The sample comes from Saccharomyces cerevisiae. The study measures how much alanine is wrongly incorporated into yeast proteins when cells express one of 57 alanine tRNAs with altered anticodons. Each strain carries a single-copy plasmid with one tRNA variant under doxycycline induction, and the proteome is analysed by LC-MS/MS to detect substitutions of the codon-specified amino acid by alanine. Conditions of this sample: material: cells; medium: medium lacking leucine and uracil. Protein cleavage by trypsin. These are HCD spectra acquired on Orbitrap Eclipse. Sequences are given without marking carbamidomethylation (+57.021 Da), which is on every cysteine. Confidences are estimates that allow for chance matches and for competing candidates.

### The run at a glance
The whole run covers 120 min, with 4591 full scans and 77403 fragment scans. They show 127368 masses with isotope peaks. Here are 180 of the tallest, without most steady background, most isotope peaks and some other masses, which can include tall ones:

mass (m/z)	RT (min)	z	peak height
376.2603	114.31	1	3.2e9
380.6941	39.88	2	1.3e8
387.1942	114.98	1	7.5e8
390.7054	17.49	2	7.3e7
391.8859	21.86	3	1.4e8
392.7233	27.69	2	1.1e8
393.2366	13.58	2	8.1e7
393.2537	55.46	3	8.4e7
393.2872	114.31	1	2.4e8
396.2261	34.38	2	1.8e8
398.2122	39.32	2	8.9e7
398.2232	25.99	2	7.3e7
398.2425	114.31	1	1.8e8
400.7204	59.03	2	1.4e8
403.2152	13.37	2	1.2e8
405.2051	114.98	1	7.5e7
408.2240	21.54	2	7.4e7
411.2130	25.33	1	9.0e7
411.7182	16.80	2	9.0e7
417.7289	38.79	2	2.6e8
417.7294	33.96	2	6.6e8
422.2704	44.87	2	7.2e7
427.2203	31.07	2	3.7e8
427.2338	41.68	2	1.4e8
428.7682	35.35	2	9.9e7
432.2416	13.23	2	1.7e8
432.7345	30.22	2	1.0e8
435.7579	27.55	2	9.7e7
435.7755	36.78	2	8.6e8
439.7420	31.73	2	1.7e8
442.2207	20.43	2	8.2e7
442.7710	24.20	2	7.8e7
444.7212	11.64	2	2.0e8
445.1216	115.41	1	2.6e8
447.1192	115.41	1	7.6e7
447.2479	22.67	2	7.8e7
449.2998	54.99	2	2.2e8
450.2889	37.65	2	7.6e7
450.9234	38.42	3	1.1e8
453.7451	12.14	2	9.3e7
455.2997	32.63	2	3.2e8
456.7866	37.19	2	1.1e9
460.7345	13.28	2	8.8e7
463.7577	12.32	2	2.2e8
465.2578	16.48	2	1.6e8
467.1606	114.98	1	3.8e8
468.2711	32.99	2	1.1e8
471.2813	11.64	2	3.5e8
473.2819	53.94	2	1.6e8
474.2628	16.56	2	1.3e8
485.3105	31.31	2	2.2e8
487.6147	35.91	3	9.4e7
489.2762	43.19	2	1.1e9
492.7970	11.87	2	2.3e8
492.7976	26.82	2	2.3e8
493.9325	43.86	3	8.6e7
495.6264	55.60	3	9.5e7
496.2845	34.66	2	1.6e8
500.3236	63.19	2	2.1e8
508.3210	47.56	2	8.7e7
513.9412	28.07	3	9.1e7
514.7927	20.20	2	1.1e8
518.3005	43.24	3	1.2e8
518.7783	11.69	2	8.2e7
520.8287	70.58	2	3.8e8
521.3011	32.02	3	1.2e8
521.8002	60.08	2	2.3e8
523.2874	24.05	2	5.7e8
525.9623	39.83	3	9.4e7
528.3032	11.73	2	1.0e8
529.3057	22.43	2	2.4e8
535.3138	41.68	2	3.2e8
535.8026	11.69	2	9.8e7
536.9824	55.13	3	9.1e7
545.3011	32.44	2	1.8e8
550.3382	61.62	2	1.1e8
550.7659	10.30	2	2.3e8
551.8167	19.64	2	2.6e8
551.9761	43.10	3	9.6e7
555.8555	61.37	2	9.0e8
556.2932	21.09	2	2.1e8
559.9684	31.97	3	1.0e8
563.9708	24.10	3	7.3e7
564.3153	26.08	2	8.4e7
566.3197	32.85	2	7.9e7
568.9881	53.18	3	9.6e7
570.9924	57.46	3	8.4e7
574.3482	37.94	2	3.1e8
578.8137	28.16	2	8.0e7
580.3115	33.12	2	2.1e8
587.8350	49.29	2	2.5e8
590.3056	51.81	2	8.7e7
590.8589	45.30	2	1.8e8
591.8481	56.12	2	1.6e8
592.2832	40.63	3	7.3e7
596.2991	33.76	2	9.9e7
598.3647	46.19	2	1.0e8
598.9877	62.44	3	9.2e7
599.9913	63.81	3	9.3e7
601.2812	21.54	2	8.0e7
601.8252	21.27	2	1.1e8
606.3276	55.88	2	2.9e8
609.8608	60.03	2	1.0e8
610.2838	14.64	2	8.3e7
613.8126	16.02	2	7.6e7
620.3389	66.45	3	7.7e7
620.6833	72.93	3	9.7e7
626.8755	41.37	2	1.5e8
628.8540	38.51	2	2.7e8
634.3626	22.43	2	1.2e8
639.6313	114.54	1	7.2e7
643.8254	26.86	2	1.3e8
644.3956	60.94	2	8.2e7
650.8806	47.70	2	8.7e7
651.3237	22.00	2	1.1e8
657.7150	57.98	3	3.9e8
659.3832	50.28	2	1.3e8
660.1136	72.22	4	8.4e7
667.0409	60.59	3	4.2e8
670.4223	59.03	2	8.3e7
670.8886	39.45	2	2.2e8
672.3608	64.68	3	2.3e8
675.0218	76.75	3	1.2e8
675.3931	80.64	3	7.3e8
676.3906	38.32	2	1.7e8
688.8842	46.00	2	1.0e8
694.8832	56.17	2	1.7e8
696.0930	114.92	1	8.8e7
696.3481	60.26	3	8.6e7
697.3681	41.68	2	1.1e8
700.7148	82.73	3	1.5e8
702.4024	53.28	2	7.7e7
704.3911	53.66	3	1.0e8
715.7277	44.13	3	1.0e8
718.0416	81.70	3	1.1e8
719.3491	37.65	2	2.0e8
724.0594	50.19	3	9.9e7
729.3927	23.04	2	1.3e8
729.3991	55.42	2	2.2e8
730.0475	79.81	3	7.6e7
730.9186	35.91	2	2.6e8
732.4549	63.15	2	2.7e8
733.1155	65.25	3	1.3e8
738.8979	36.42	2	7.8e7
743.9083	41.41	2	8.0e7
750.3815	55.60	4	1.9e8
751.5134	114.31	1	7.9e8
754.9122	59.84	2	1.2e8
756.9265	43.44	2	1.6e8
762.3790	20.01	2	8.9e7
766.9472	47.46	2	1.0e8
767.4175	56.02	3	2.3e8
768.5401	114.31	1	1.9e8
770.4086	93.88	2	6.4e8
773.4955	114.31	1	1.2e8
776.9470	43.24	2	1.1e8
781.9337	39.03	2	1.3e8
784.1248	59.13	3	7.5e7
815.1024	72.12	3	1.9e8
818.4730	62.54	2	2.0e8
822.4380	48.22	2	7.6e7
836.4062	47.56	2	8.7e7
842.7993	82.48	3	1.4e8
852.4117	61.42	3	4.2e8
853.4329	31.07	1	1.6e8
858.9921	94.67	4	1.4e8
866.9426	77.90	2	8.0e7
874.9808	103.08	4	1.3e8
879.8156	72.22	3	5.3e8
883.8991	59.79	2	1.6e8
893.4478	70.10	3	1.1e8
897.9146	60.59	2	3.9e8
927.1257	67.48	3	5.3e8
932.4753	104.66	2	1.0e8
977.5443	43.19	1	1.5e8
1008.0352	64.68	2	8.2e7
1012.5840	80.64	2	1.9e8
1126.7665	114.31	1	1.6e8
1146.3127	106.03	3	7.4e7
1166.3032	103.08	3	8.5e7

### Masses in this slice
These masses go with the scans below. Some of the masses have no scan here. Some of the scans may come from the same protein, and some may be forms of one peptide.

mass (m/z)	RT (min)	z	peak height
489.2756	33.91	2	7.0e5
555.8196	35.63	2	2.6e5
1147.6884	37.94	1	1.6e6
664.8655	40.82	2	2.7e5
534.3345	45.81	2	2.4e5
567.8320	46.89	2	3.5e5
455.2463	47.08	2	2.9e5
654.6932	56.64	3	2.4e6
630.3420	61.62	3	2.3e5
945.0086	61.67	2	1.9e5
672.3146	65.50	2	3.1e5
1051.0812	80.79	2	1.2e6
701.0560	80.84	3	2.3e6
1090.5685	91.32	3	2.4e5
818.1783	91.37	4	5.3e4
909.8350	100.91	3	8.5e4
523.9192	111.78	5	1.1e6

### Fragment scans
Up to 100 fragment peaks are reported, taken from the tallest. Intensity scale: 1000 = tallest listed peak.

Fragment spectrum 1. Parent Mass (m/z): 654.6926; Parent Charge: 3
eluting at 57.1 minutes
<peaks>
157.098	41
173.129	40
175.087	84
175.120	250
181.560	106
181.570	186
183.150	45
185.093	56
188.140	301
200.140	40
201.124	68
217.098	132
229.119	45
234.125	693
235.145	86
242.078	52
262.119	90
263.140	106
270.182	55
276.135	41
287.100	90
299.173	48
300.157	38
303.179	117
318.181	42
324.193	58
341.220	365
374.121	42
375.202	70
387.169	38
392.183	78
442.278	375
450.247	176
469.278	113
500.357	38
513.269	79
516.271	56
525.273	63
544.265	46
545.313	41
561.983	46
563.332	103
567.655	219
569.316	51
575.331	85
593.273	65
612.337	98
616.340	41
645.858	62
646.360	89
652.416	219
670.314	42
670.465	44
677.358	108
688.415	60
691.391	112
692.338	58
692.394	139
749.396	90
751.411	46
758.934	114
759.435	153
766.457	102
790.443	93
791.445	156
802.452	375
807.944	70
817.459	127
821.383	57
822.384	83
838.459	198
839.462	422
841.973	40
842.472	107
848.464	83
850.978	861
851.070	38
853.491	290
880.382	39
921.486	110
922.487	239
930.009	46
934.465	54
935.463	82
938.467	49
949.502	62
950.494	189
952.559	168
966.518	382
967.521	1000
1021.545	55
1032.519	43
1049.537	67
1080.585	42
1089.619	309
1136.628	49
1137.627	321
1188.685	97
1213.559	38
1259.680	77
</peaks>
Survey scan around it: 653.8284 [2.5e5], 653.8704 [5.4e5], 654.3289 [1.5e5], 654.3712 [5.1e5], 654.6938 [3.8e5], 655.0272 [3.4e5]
Matches: {"NFPSGTK(ac)VHVSNPIPLGR": "99%"}
Protein: Homoserine kinase (THR1, P17423)
Assigned peaks: y1 = 175.120 | a2 = 234.125 | b2 = 262.119 | y4 = 442.278 | int(PSGTK(ac)) = 513.269 | y10^2+ = 545.313 | y16^3+ = 567.655 | int(PSGTK(ac)V) = 612.337 | y6 = 652.416 | y14^2+ = 758.934 | y14^2+ iso1 = 759.435 | y7 = 766.457 | y15^2+ = 802.452 | y16-H2O^2+ = 841.973 | y16-NH3^2+ = 842.472 | y16^2+ = 850.978 | y8 = 853.491 | y9 = 952.559 | y10 = 1089.619 | y11 = 1188.685

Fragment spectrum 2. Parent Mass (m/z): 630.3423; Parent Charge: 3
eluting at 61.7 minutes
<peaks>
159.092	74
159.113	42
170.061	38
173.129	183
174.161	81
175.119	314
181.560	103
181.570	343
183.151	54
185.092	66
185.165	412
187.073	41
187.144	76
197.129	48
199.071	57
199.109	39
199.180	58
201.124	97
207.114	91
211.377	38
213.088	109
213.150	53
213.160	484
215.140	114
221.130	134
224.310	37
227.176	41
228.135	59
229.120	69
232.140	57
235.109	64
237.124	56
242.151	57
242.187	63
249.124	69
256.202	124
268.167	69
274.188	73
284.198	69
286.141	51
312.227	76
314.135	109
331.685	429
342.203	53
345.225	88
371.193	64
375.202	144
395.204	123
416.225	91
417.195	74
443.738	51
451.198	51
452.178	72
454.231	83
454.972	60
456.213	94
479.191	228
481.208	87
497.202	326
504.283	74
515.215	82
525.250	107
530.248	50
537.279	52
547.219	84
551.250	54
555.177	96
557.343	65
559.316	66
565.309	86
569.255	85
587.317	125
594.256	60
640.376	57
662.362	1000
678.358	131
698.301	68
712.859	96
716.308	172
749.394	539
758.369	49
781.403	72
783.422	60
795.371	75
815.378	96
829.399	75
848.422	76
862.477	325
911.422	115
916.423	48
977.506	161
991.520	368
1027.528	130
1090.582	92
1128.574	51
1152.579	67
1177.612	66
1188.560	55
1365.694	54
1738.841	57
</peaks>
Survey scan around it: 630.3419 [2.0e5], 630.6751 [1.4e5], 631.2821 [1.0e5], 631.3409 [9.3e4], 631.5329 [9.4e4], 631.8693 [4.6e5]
Matches: {"LVVPDTSSVELSPK(ac)GYR": "99%"}
Protein: Mitochondrial Rho GTPase 1 (GEM1, P39722)
Assigned peaks: int(LS-CO) = 173.129 | y1 = 175.119 | int(SP) = 185.092 | a2 = 185.165 | int(VP) = 197.129 | int(LS) = 201.124 | int(PD) = 213.088 | b2 = 213.160 | int(K(ac)G) = 228.135 | int(VE) = 229.120 | int(PK(ac)) = 268.167 | b3 = 312.227 | int(PDT) = 314.135 | y5^2+ = 331.685 | int(VEL) = 342.203 | y6^2+ = 375.202 | y3 = 395.204 | y9-NH3^2+ = 537.279 | y4 = 565.309 | y5 = 662.362 | y6 = 749.394 | b8-H2O = 781.403 | y7 = 862.477 | y8 = 991.520 | b10 = 1027.528 | y9 = 1090.582 | y10 = 1177.612 | y12 = 1365.694

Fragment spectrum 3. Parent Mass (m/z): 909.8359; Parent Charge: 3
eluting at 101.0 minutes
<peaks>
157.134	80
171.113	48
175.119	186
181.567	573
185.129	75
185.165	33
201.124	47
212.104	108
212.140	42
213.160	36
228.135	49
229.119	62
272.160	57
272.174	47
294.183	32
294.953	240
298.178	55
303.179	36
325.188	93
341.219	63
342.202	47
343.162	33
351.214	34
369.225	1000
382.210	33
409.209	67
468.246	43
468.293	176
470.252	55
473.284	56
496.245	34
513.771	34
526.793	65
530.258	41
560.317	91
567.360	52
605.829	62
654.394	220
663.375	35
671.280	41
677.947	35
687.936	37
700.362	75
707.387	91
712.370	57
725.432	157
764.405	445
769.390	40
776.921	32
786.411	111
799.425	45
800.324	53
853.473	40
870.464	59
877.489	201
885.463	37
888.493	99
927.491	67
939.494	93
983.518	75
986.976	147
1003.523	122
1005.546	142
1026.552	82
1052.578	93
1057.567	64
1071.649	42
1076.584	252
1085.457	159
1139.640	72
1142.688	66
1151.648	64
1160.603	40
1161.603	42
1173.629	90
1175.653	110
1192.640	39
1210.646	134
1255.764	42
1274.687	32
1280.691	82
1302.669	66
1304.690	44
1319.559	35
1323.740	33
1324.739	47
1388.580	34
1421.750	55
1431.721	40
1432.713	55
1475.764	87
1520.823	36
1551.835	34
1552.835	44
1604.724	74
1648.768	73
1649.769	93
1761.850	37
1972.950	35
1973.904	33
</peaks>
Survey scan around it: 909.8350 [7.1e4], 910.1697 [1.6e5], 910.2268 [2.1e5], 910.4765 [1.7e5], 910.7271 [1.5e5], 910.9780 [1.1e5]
Matches: {"GLGSSGAAVVAGVILGNEVAQLGFSK(ac)QR": "99%"}
Protein: Homoserine kinase (THR1, P17423)
Assigned peaks: b2 = 171.113 | y1 = 175.119 | b3 = 228.135 | y2 = 303.179 | int(AAVV) = 341.219 | int(NEV) = 343.162 | y3 = 473.284 | b7 = 530.258 | y4 = 560.317 | b9 = 700.362 | y5 = 707.387 | y6 = 764.405 | y14-NH3^2+ = 786.411 | b10 = 799.425 | b11 = 870.464 | y7 = 877.489 | b12 = 927.491 | y8 = 1005.546 | b13 = 1026.552 | y9 = 1076.584 | b14 = 1139.640 | y10 = 1175.653 | y11 = 1304.690 | y13 = 1475.764 | b18 = 1552.835

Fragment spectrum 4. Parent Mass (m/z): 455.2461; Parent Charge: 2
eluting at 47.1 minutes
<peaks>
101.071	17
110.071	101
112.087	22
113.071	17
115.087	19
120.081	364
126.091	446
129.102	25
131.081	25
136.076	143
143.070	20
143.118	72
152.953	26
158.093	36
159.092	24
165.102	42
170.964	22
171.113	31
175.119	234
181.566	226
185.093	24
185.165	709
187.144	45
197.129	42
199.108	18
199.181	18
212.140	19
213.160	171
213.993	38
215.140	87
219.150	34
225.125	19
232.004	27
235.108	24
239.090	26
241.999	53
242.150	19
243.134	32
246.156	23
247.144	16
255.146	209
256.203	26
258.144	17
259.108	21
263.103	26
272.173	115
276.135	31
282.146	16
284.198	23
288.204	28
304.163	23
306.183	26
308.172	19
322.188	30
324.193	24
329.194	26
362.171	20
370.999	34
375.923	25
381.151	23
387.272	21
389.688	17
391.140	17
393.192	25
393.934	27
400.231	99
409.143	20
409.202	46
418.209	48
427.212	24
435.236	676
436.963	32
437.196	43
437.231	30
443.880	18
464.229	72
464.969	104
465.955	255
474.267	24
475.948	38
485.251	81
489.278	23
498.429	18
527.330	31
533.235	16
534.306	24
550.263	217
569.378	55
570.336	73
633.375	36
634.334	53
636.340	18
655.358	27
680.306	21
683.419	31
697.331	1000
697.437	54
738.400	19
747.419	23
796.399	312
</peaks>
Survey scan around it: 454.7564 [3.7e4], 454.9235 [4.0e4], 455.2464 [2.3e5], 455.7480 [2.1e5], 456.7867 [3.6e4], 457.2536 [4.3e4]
Matches: {"IVFDYPR": "99%"}
Protein: Ubiquitin ligase complex F-box protein UFO1 (UFO1, Q04511)
Assigned peaks: immonium R-NH3 = 112.087 | immonium F = 120.081 | immonium Y = 136.076 | y1-NH3 = 158.093 | y1 = 175.119 | a2 = 185.165 | b2 = 213.160 | int(VF-CO) = 219.150 | int(FD-CO) = 235.108 | int(VF) = 247.144 | y2-NH3 = 255.146 | int(FD) = 263.103 | y2 = 272.173 | int(VFD) = 362.171 | y3-NH3 = 418.209 | y3 = 435.236 | y4-NH3 = 533.235 | y4 = 550.263 | y5-NH3 = 680.306 | y5 = 697.331 | y6 = 796.399

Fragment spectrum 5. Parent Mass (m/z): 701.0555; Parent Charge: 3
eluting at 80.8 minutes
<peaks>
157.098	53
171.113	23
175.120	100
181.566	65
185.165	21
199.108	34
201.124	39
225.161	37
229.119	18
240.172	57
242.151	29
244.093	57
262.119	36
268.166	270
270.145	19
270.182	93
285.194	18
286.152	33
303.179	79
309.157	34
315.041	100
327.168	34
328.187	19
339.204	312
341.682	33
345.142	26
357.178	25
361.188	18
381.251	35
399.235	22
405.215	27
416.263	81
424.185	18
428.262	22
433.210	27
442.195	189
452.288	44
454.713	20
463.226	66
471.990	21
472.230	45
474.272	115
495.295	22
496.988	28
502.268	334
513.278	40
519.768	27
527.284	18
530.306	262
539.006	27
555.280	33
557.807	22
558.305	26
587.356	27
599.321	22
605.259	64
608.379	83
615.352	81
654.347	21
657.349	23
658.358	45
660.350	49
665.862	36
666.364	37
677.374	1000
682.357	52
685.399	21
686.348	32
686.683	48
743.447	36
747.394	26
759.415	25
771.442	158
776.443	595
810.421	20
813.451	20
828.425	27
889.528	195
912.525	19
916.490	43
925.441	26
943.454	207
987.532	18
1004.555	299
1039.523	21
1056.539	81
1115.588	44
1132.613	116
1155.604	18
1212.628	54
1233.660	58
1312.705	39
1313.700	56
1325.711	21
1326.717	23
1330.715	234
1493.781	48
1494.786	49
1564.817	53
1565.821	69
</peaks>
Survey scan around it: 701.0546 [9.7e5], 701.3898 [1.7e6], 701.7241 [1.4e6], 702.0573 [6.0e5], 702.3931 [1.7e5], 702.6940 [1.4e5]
Matches: {"GVLPK(ac)AYPTQDLVFNLQR": "99%"}
Protein: Homoserine kinase (THR1, P17423)
Assigned peaks: b2 = 157.098 | int(PT-CO) = 171.113 | y1 = 175.120 | int(PT) = 199.108 | int(DL-CO) = 201.124 | int(DL) = 229.119 | int(PK(ac)-CO) = 240.172 | int(K(ac)A) = 242.151 | int(QD) = 244.093 | int(FN) = 262.119 | int(PK(ac)) = 268.166 | b3 = 270.182 | y2-NH3 = 286.152 | y2 = 303.179 | int(PTQ-H2O) = 309.157 | int(PTQ) = 327.168 | int(DLV) = 328.187 | int(PK(ac)A) = 339.204 | int(TQD) = 345.142 | int(QDL) = 357.178 | int(VFN) = 361.188 | int(LPK(ac)) = 381.251 | y3-NH3 = 399.235 | int(K(ac)AY) = 405.215 | y3 = 416.263 | int(AYPT) = 433.210 | int(PTQD) = 442.195 | int(LPK(ac)A) = 452.288 | int(LVFN) = 474.272 | int(PK(ac)AY) = 502.268 | y4-NH3 = 513.278 | y4 = 530.306 | int(PTQDL) = 555.280 | y9-H2O^2+ = 557.807 | y9-H2O^2+ iso1 = 558.305 | int(PK(ac)AYP) = 599.321 | b6 = 608.379 | int(PTQDLV) = 654.347 | y11-NH3^2+ = 657.349 | y5-NH3 = 660.350 | y11^2+ = 665.862 | y11^2+ iso1 = 666.364 | y5 = 677.374 | a7 = 743.447 | y12^2+ = 747.394 | y6-NH3 = 759.415 | b7 = 771.442 | y6 = 776.443 | y7 = 889.528 | y15^2+ = 916.490 | y8-NH3 = 987.532 | y8 = 1004.555 | y9-NH3 = 1115.588 | y9 = 1132.613 | b11 = 1212.628 | y10 = 1233.660 | y11-H2O = 1312.705 | y11-NH3 = 1313.700 | b12 = 1325.711 | b12 iso1 = 1326.717 | y11 = 1330.715 | y12 = 1493.781 | y12 iso1 = 1494.786 | y13 = 1564.817 | y13 iso1 = 1565.821

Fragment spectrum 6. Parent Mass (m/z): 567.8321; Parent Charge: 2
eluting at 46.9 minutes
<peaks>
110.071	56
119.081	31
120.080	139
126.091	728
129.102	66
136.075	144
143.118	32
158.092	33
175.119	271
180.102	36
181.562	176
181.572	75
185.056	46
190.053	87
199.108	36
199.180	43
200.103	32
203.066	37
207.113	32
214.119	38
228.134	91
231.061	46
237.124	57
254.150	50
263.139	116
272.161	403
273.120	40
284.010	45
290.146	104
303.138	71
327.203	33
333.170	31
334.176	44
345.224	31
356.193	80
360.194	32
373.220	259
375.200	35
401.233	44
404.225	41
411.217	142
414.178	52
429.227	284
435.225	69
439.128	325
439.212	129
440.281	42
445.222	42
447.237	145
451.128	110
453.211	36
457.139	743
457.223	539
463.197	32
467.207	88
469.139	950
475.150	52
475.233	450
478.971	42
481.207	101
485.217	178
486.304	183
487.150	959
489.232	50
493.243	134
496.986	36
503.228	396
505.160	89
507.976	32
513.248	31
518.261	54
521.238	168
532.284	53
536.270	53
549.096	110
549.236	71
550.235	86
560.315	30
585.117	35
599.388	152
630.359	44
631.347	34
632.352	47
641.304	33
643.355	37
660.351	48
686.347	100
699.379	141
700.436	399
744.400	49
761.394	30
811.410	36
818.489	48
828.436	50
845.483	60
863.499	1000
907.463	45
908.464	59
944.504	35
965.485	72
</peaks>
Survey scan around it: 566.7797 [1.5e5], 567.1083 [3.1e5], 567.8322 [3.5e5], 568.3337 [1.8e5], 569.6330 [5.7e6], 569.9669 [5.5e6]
Matches: {"TK(ac)YTIIPTR": "99%"}
Protein: Ubiquitin ligase complex F-box protein UFO1 (UFO1, Q04511)
Assigned peaks: immonium K(ac)-NH3 = 126.091 | immonium Y = 136.075 | immonium K(ac) = 143.118 | y1-NH3 = 158.092 | y1 = 175.119 | b2-H2O = 254.150 | b2 = 272.161 | y3-NH3 = 356.193 | y3 = 373.220 | b3 = 435.225 | y4 = 486.304 | b4-H2O = 518.261 | b4 = 536.270 | y5 = 599.388 | b5-H2O = 631.347 | y6 = 700.436 | y7-H2O = 845.483 | y7 = 863.499

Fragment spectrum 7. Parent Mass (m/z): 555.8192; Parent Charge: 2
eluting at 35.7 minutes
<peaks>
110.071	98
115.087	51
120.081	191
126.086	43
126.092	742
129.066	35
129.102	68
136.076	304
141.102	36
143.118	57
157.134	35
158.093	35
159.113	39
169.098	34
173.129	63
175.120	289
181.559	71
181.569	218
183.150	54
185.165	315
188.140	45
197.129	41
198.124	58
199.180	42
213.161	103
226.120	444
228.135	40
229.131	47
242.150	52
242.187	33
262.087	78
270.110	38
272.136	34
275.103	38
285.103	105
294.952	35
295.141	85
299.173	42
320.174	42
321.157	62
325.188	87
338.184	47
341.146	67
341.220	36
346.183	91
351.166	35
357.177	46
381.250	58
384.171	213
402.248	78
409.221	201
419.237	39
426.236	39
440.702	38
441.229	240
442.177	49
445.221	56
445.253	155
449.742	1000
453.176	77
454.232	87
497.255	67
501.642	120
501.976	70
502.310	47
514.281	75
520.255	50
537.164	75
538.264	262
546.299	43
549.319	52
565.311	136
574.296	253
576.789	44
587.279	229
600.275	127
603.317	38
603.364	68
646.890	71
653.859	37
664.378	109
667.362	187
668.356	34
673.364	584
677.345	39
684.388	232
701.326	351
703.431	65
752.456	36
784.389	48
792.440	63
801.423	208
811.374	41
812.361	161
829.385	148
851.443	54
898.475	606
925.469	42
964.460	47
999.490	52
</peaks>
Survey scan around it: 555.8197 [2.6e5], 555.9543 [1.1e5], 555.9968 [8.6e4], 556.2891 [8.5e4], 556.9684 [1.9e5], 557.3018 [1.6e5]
Matches: {"VIPQVEVGNR": "99%"}
Protein: SWI/SNF chromatin-remodeling complex subunit SNF5 (SNF5, P18480)
Assigned peaks: y1-NH3 = 158.093 | y1 = 175.120 | a2 = 185.165 | b2 = 213.161 | y2-NH3 = 272.136 | int(PQV) = 325.188 | y3 = 346.183 | int(QVE) = 357.177 | y8-NH3^2+ = 441.229 | y4 = 445.253 | y8^2+ = 449.742 | int(PQVE) = 454.232 | y5 = 574.296 | y6 = 673.364 | y7 = 801.423 | y8 = 898.475

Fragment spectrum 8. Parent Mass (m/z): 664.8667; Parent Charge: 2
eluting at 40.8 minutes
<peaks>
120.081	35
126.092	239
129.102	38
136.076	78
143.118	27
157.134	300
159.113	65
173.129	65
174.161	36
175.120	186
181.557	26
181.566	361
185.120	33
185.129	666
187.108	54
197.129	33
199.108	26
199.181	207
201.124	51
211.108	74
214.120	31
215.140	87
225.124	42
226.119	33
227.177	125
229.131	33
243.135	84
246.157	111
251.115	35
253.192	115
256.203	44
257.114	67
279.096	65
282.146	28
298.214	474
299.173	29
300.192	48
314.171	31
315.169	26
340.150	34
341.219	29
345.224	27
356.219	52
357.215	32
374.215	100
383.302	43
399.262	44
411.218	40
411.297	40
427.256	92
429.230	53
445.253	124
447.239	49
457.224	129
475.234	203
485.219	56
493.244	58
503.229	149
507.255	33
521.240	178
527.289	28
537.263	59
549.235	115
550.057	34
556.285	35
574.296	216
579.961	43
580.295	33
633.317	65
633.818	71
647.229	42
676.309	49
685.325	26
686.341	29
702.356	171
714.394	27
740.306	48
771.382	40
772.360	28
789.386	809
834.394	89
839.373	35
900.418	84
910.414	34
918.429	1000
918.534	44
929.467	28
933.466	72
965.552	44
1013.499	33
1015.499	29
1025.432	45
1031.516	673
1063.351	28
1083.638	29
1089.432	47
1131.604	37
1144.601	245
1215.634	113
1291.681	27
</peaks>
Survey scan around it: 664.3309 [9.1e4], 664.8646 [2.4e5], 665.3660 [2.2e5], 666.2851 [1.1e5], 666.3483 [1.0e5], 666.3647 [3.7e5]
Matches: {"IALLESQEAQAR": "99%"}
Protein: Ubiquitin ligase complex F-box protein UFO1 (UFO1, Q04511)
Assigned peaks: a2 = 157.134 | y1 = 175.120 | b2 = 185.129 | int(LL-CO) = 199.181 | int(LE-CO) = 215.140 | int(LE-H2O) = 225.124 | int(LL) = 227.177 | y2-NH3 = 229.131 | int(LE) = 243.135 | y2 = 246.157 | b3 = 298.214 | int(LLE) = 356.219 | y3 = 374.215 | a4 = 383.302 | b4 = 411.297 | int(ALLE) = 427.256 | y4 = 445.253 | y9-H2O^2+ = 507.255 | y5-H2O = 556.285 | y5 = 574.296 | y6-NH3 = 685.325 | y6 = 702.356 | y7-H2O = 771.382 | y7-NH3 = 772.360 | y7 = 789.386 | y8-H2O = 900.418 | y8 = 918.429 | y9-H2O = 1013.499 | y9 = 1031.516 | y10 = 1144.601 | y11 = 1215.634

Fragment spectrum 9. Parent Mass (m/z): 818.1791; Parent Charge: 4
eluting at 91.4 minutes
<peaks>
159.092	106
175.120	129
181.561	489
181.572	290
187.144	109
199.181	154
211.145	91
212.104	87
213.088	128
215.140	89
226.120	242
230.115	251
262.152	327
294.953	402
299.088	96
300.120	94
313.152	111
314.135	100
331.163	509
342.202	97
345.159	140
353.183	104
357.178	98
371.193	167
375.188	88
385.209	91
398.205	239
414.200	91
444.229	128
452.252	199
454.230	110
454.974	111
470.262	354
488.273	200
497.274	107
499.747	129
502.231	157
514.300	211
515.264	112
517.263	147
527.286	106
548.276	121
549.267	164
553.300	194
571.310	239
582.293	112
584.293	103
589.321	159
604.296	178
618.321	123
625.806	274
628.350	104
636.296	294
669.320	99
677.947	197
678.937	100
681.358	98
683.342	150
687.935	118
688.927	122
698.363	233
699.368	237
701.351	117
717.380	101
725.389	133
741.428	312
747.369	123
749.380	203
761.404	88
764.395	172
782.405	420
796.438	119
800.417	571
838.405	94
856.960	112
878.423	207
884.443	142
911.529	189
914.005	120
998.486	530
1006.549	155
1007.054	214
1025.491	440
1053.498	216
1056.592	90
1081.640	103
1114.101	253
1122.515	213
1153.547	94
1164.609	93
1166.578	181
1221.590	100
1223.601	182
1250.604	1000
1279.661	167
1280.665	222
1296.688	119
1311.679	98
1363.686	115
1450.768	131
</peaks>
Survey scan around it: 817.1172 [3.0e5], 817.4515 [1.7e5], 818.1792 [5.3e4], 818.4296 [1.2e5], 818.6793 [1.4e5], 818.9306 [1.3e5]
Matches: {"HVK(ac)YQWNPAIK(ac)CIAIIPQFELSTADSR": "90%"}
Protein: Homoserine kinase (THR1, P17423)
Assigned peaks: immonium W = 159.092 | y1 = 175.120 | y2 = 262.152 | int(CIA) = 345.159 | int(IK(ac)C) = 444.229 | b7^2+ = 499.747 | int(PQFE) = 502.231 | int(AIK(ac)C) = 515.264 | b8^2+ = 548.276 | y5 = 549.267 | y11^2+ = 625.806 | y6 = 636.296 | b5 = 698.363 | b11^2+ = 725.389 | y7 = 749.380 | y8 = 878.423 | b6 = 884.443 | b7 = 998.486 | y9 = 1025.491 | b18-H2O^2+ = 1114.101 | y10 = 1153.547 | b9 = 1166.578 | y11 = 1250.604 | b10 = 1279.661 | b10 iso1 = 1280.665 | y12 = 1363.686

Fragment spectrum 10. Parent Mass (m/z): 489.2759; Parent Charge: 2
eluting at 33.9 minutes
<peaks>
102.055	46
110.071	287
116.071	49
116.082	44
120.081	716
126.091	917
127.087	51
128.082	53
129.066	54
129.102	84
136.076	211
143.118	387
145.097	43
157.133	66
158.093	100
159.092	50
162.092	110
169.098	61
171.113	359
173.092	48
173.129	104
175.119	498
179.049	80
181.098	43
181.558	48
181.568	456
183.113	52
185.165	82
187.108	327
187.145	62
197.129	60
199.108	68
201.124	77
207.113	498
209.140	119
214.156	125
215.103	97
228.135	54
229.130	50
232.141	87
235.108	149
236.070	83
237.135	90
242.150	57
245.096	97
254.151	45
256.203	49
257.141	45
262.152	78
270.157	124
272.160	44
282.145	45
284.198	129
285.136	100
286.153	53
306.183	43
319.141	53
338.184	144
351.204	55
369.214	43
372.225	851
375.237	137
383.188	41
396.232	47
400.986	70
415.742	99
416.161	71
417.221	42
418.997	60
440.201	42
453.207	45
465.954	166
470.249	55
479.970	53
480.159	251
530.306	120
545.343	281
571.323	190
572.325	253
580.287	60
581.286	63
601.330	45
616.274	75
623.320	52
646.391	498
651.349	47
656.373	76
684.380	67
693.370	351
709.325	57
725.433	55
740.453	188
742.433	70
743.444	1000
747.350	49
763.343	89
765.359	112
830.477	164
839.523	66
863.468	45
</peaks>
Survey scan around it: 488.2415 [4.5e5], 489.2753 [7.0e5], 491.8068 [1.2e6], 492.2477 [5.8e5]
Matches: {"FSPTK(ac)LSR": "99%"}
Protein: Inhibitory regulator protein BUD2/CLA2 (BUD2, P33314)
Assigned peaks: immonium F = 120.081 | immonium K(ac)-NH3 = 126.091 | immonium K(ac) = 143.118 | y1-NH3 = 158.093 | y1 = 175.119 | a2 = 207.113 | b2 = 235.108 | y2 = 262.152 | int(PTK(ac)-H2O) = 351.204 | int(PTK(ac)) = 369.214 | y6^2+ = 372.225 | y3 = 375.237 | y7^2+ = 415.742 | y4 = 545.343 | y5 = 646.391 | y6-H2O = 725.433 | y6 = 743.444 | y7 = 830.477

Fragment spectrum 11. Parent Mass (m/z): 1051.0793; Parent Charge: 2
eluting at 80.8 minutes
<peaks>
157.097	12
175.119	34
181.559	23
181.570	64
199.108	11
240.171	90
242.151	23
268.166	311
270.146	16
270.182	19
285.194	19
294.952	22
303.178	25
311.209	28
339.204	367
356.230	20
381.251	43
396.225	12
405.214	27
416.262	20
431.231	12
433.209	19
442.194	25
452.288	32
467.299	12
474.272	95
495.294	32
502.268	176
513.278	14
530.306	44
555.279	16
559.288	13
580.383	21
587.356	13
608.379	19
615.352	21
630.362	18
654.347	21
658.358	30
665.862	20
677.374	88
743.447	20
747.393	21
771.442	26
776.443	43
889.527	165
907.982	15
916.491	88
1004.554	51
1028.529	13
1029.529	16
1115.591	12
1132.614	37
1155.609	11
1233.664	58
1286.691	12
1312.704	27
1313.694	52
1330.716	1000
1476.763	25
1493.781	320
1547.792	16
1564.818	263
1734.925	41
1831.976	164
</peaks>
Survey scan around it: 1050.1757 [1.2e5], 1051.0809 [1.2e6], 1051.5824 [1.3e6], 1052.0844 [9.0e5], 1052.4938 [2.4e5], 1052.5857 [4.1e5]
The same neutral mass as scan 5, in a different charge state and at about the same time. The peaks in common include that scan's y9, y10, y11, y11^2+, y12, y12^2+, y13 and y15^2+.
Matches: {"GVLPK(ac)AYPTQDLVFNLQR": "99%"}
Protein: Homoserine kinase (THR1, P17423)
Assigned peaks: b2 = 157.097 | y1 = 175.119 | int(PT) = 199.108 | int(PK(ac)-CO) = 240.171 | int(K(ac)A) = 242.151 | int(PK(ac)) = 268.166 | b3 = 270.182 | y2 = 303.178 | int(PK(ac)A) = 339.204 | int(LPK(ac)) = 381.251 | int(K(ac)AY) = 405.214 | y3 = 416.262 | int(AYPT) = 433.209 | int(PTQD) = 442.194 | int(LPK(ac)A) = 452.288 | int(LVFN) = 474.272 | int(PK(ac)AY) = 502.268 | y4-NH3 = 513.278 | y4 = 530.306 | int(PTQDL) = 555.279 | a6 = 580.383 | b6 = 608.379 | int(PTQDLV) = 654.347 | y11^2+ = 665.862 | y5 = 677.374 | a7 = 743.447 | y12^2+ = 747.393 | b7 = 771.442 | y6 = 776.443 | y7 = 889.527 | y15-NH3^2+ = 907.982 | y15^2+ = 916.491 | y8 = 1004.554 | y9-NH3 = 1115.591 | y9 = 1132.614 | y10 = 1233.664 | y11-H2O = 1312.704 | y11-NH3 = 1313.694 | y11 = 1330.716 | y12-NH3 = 1476.763 | y12 = 1493.781 | y13-NH3 = 1547.792 | y13 = 1564.818 | y14 = 1734.925 | y15 = 1831.976

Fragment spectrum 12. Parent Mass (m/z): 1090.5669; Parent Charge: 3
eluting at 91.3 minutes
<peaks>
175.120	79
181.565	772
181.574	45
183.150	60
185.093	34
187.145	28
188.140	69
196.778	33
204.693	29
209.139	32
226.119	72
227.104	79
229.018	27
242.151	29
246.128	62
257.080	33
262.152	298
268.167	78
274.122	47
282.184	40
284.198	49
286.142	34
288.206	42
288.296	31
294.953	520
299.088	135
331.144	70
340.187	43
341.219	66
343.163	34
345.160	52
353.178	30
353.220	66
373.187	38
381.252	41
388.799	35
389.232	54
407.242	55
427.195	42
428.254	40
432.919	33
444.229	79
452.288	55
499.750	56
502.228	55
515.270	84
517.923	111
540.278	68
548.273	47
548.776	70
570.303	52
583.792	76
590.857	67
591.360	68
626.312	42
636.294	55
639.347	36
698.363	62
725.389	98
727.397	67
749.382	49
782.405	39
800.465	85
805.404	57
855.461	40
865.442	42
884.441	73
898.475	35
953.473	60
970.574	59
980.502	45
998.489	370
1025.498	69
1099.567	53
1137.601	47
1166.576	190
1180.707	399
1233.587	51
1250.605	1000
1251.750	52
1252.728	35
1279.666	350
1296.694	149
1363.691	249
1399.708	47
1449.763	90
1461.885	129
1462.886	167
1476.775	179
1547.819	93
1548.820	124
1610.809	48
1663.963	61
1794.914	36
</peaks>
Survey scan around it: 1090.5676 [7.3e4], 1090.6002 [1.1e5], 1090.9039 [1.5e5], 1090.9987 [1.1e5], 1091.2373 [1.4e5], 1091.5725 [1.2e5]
The same neutral mass as scan 9, in a different charge state and at about the same time. Recurring here: that scan's b11^2+, y1, y2, y6, y7, y9, y11 and y12.
Matches: {"HVK(ac)YQWNPAIK(ac)CIAIIPQFELSTADSR": "85%", "another sequence or form": "15%"}
Protein: Homoserine kinase (THR1, P17423)
Assigned peaks: y1 = 175.120 | a2 = 209.139 | int(PQ) = 226.119 | int(CI-CO) = 246.128 | y2 = 262.152 | int(CI) = 274.122 | int(PAI) = 282.184 | int(IK(ac)) = 284.198 | int(K(ac)C) = 331.144 | int(CIA) = 345.160 | int(PQF) = 373.187 | b3-H2O = 389.232 | b3 = 407.242 | int(IK(ac)C) = 444.229 | int(PAIK(ac)) = 452.288 | b7^2+ = 499.750 | int(PQFE) = 502.228 | int(AIK(ac)C) = 515.270 | b8^2+ = 548.273 | b4 = 570.303 | b9^2+ = 583.792 | y6 = 636.294 | b5 = 698.363 | b11^2+ = 725.389 | y7 = 749.382 | b12^2+ = 805.404 | b6 = 884.441 | b7 = 998.489 | y9 = 1025.498 | b9 = 1166.576 | y11-NH3 = 1233.587 | y11 = 1250.605 | b10 = 1279.666 | y12 = 1363.691 | b11 = 1449.763 | y13 = 1476.775 | y14 = 1547.819 | y14 iso1 = 1548.820

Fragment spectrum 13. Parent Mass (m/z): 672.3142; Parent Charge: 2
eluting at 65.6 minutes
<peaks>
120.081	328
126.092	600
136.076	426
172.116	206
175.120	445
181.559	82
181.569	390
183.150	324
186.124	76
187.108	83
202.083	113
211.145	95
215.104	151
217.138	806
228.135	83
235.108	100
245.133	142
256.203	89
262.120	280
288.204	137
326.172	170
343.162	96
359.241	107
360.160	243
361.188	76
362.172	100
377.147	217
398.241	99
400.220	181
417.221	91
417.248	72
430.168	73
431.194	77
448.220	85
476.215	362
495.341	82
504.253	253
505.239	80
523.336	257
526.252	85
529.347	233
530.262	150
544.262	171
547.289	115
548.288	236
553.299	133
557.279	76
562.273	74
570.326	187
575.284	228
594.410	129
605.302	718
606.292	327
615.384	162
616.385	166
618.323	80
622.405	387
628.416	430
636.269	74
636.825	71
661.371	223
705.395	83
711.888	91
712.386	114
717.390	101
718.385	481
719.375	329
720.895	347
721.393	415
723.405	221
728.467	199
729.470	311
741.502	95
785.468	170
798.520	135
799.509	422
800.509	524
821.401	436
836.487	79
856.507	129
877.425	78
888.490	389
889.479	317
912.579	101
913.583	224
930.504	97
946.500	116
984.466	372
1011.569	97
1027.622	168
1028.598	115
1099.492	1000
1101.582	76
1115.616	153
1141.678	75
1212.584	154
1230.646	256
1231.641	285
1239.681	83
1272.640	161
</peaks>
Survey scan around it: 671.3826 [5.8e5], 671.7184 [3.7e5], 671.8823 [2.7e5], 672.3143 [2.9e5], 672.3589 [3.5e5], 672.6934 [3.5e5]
Matches: {"MLDYCLMIER": "99%"}
Protein: Homoserine kinase (THR1, P17423)
Assigned peaks: immonium Y = 136.076 | y1 = 175.120 | a2 = 217.138 | b2 = 245.133 | b3 = 360.160 | y3-NH3 = 400.220 | y3 = 417.248 | y4 = 548.288 | y5 = 661.371 | y6 = 821.401 | y7 = 984.466 | y8 = 1099.492 | y9 = 1212.584
Likely interfering peptide: NSNNLAIVELVR (2+, m/z 671.38): b2 = 202.083 | b4 = 430.168 | y5 = 615.384 | y6 = 728.467 | y7 = 799.509

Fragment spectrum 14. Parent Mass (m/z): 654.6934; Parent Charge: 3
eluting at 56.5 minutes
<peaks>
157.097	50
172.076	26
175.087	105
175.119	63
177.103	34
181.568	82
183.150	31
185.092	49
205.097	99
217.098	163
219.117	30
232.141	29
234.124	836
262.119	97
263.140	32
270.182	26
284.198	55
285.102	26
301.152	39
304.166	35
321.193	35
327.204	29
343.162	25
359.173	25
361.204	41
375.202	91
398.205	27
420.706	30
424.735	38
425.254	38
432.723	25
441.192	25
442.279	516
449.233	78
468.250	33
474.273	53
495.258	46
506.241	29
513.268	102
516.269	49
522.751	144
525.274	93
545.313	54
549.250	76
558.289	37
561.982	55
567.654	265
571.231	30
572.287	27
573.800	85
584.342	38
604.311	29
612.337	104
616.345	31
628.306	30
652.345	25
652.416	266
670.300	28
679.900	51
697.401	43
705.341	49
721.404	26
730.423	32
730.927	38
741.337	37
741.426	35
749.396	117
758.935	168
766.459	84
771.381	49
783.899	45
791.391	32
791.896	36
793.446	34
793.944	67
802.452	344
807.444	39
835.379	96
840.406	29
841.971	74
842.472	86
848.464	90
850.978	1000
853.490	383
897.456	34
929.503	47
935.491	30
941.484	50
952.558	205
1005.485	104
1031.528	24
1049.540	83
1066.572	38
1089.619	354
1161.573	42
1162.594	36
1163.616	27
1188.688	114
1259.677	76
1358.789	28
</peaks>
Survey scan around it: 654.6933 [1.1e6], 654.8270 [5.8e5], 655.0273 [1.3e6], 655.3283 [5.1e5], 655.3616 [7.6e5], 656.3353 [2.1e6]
Same precursor as scan 1. Shared peaks include that scan's y9, y10, y10^2+, y11, y14^2+, y15^2+, y16^2+ and y16^3+.
Matches: {"NFPSGTK(ac)VHVSNPIPLGR": "99%"}
Protein: Homoserine kinase (THR1, P17423)
Assigned peaks: int(PS-CO) = 157.097 | y1 = 175.119 | int(PS) = 185.092 | y2 = 232.141 | a2 = 234.124 | b2 = 262.119 | int(K(ac)V) = 270.182 | int(VSN) = 301.152 | int(PSGT) = 343.162 | b3 = 359.173 | int(VSNP) = 398.205 | y4-NH3 = 425.254 | y4 = 442.279 | int(PSGTK(ac)) = 513.268 | y10^2+ = 545.313 | y16^3+ = 567.654 | int(PSGTK(ac)V) = 612.337 | y6 = 652.416 | y12^2+ = 679.900 | y13^2+ = 730.423 | y13^2+ iso1 = 730.927 | y14^2+ = 758.935 | y7 = 766.459 | y15-H2O^2+ = 793.446 | y15-NH3^2+ = 793.944 | y15^2+ = 802.452 | y16-H2O^2+ = 841.971 | y16-NH3^2+ = 842.472 | y16^2+ = 850.978 | y8 = 853.490 | y9 = 952.558 | y10 = 1089.619 | y11 = 1188.688 | y12 = 1358.789

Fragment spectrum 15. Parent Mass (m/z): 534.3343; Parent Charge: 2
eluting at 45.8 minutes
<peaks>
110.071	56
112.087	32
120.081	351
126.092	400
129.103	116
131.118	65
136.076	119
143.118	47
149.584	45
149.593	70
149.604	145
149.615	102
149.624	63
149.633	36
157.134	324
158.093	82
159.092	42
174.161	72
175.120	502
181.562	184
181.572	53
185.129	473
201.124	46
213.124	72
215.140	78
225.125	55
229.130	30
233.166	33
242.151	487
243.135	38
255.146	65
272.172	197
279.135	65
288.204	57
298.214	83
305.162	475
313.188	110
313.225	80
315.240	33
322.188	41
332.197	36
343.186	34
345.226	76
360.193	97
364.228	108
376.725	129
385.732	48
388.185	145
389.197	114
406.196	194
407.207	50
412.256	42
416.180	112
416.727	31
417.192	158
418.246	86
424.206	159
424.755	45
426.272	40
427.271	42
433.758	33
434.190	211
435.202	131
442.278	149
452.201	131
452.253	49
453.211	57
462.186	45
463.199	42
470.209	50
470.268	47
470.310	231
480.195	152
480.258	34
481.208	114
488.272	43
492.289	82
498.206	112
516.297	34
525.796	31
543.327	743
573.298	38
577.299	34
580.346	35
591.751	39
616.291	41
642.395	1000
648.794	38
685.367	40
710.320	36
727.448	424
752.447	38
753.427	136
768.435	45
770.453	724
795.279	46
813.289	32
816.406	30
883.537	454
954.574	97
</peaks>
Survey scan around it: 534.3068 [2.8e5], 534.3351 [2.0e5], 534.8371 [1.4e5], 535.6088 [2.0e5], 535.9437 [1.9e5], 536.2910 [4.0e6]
Matches: {"LALQVTK(ac)PR": "99%"}
Protein: Mitochondrial Rho GTPase 1 (GEM1, P39722)
Assigned peaks: immonium R-NH3 = 112.087 | immonium K(ac)-NH3 = 126.092 | immonium K(ac) = 143.118 | a2 = 157.134 | y1-NH3 = 158.093 | y1 = 175.120 | b2 = 185.129 | int(VT) = 201.124 | int(LQ) = 242.151 | y2-NH3 = 255.146 | y2 = 272.172 | b3 = 298.214 | y5-NH3^2+ = 313.188 | y6-H2O^2+ = 376.725 | y6^2+ = 385.732 | int(ALQV) = 412.256 | b4 = 426.272 | y7-NH3^2+ = 433.758 | y3 = 442.278 | y4 = 543.327 | y5 = 642.395 | y6-H2O = 752.447 | y6-NH3 = 753.427 | y6 = 770.453 | y7 = 883.537 | y8 = 954.574

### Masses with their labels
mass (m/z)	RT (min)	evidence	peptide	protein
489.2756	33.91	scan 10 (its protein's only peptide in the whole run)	FSPTK(ac)LSR	BUD2 (rests on one peptide)
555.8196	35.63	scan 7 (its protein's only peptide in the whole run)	VIPQVEVGNR	SNF5 (rests on one peptide)
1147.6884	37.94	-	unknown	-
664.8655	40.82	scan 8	IALLESQEAQAR	UFO1
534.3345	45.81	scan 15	LALQVTK(ac)PR	GEM1
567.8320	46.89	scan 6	TK(ac)YTIIPTR	UFO1
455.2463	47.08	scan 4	IVFDYPR	UFO1
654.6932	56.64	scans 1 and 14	NFPSGTK(ac)VHVSNPIPLGR	THR1
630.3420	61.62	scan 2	LVVPDTSSVELSPK(ac)GYR	GEM1
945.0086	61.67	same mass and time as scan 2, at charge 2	LVVPDTSSVELSPK(ac)GYR	GEM1
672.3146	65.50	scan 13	MLDYCLMIER	THR1
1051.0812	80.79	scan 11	GVLPK(ac)AYPTQDLVFNLQR	THR1
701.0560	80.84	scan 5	GVLPK(ac)AYPTQDLVFNLQR	THR1
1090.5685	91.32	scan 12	HVK(ac)YQWNPAIK(ac)CIAIIPQFELSTADSR	THR1
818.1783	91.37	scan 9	HVK(ac)YQWNPAIK(ac)CIAIIPQFELSTADSR	THR1
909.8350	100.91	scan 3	GLGSSGAAVVAGVILGNEVAQLGFSK(ac)QR	THR1
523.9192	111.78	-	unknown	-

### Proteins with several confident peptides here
- Scans 1, 3, 5, 9, 11, 12, 13 and 14: 5 peptides of Homoserine kinase (THR1, P17423). These scans cover residues 90-145 and 205-249 of its 357 residues.
- Scans 2 and 15: 2 peptides of Mitochondrial Rho GTPase 1 (GEM1, P39722). These scans cover residues 317-333 and 421-429 of its 662 residues.
- Scans 4, 6 and 8: 3 peptides of Ubiquitin ligase complex F-box protein UFO1 (UFO1, Q04511). These scans cover residues 92-100, 110-116 and 524-535 of its 668 residues.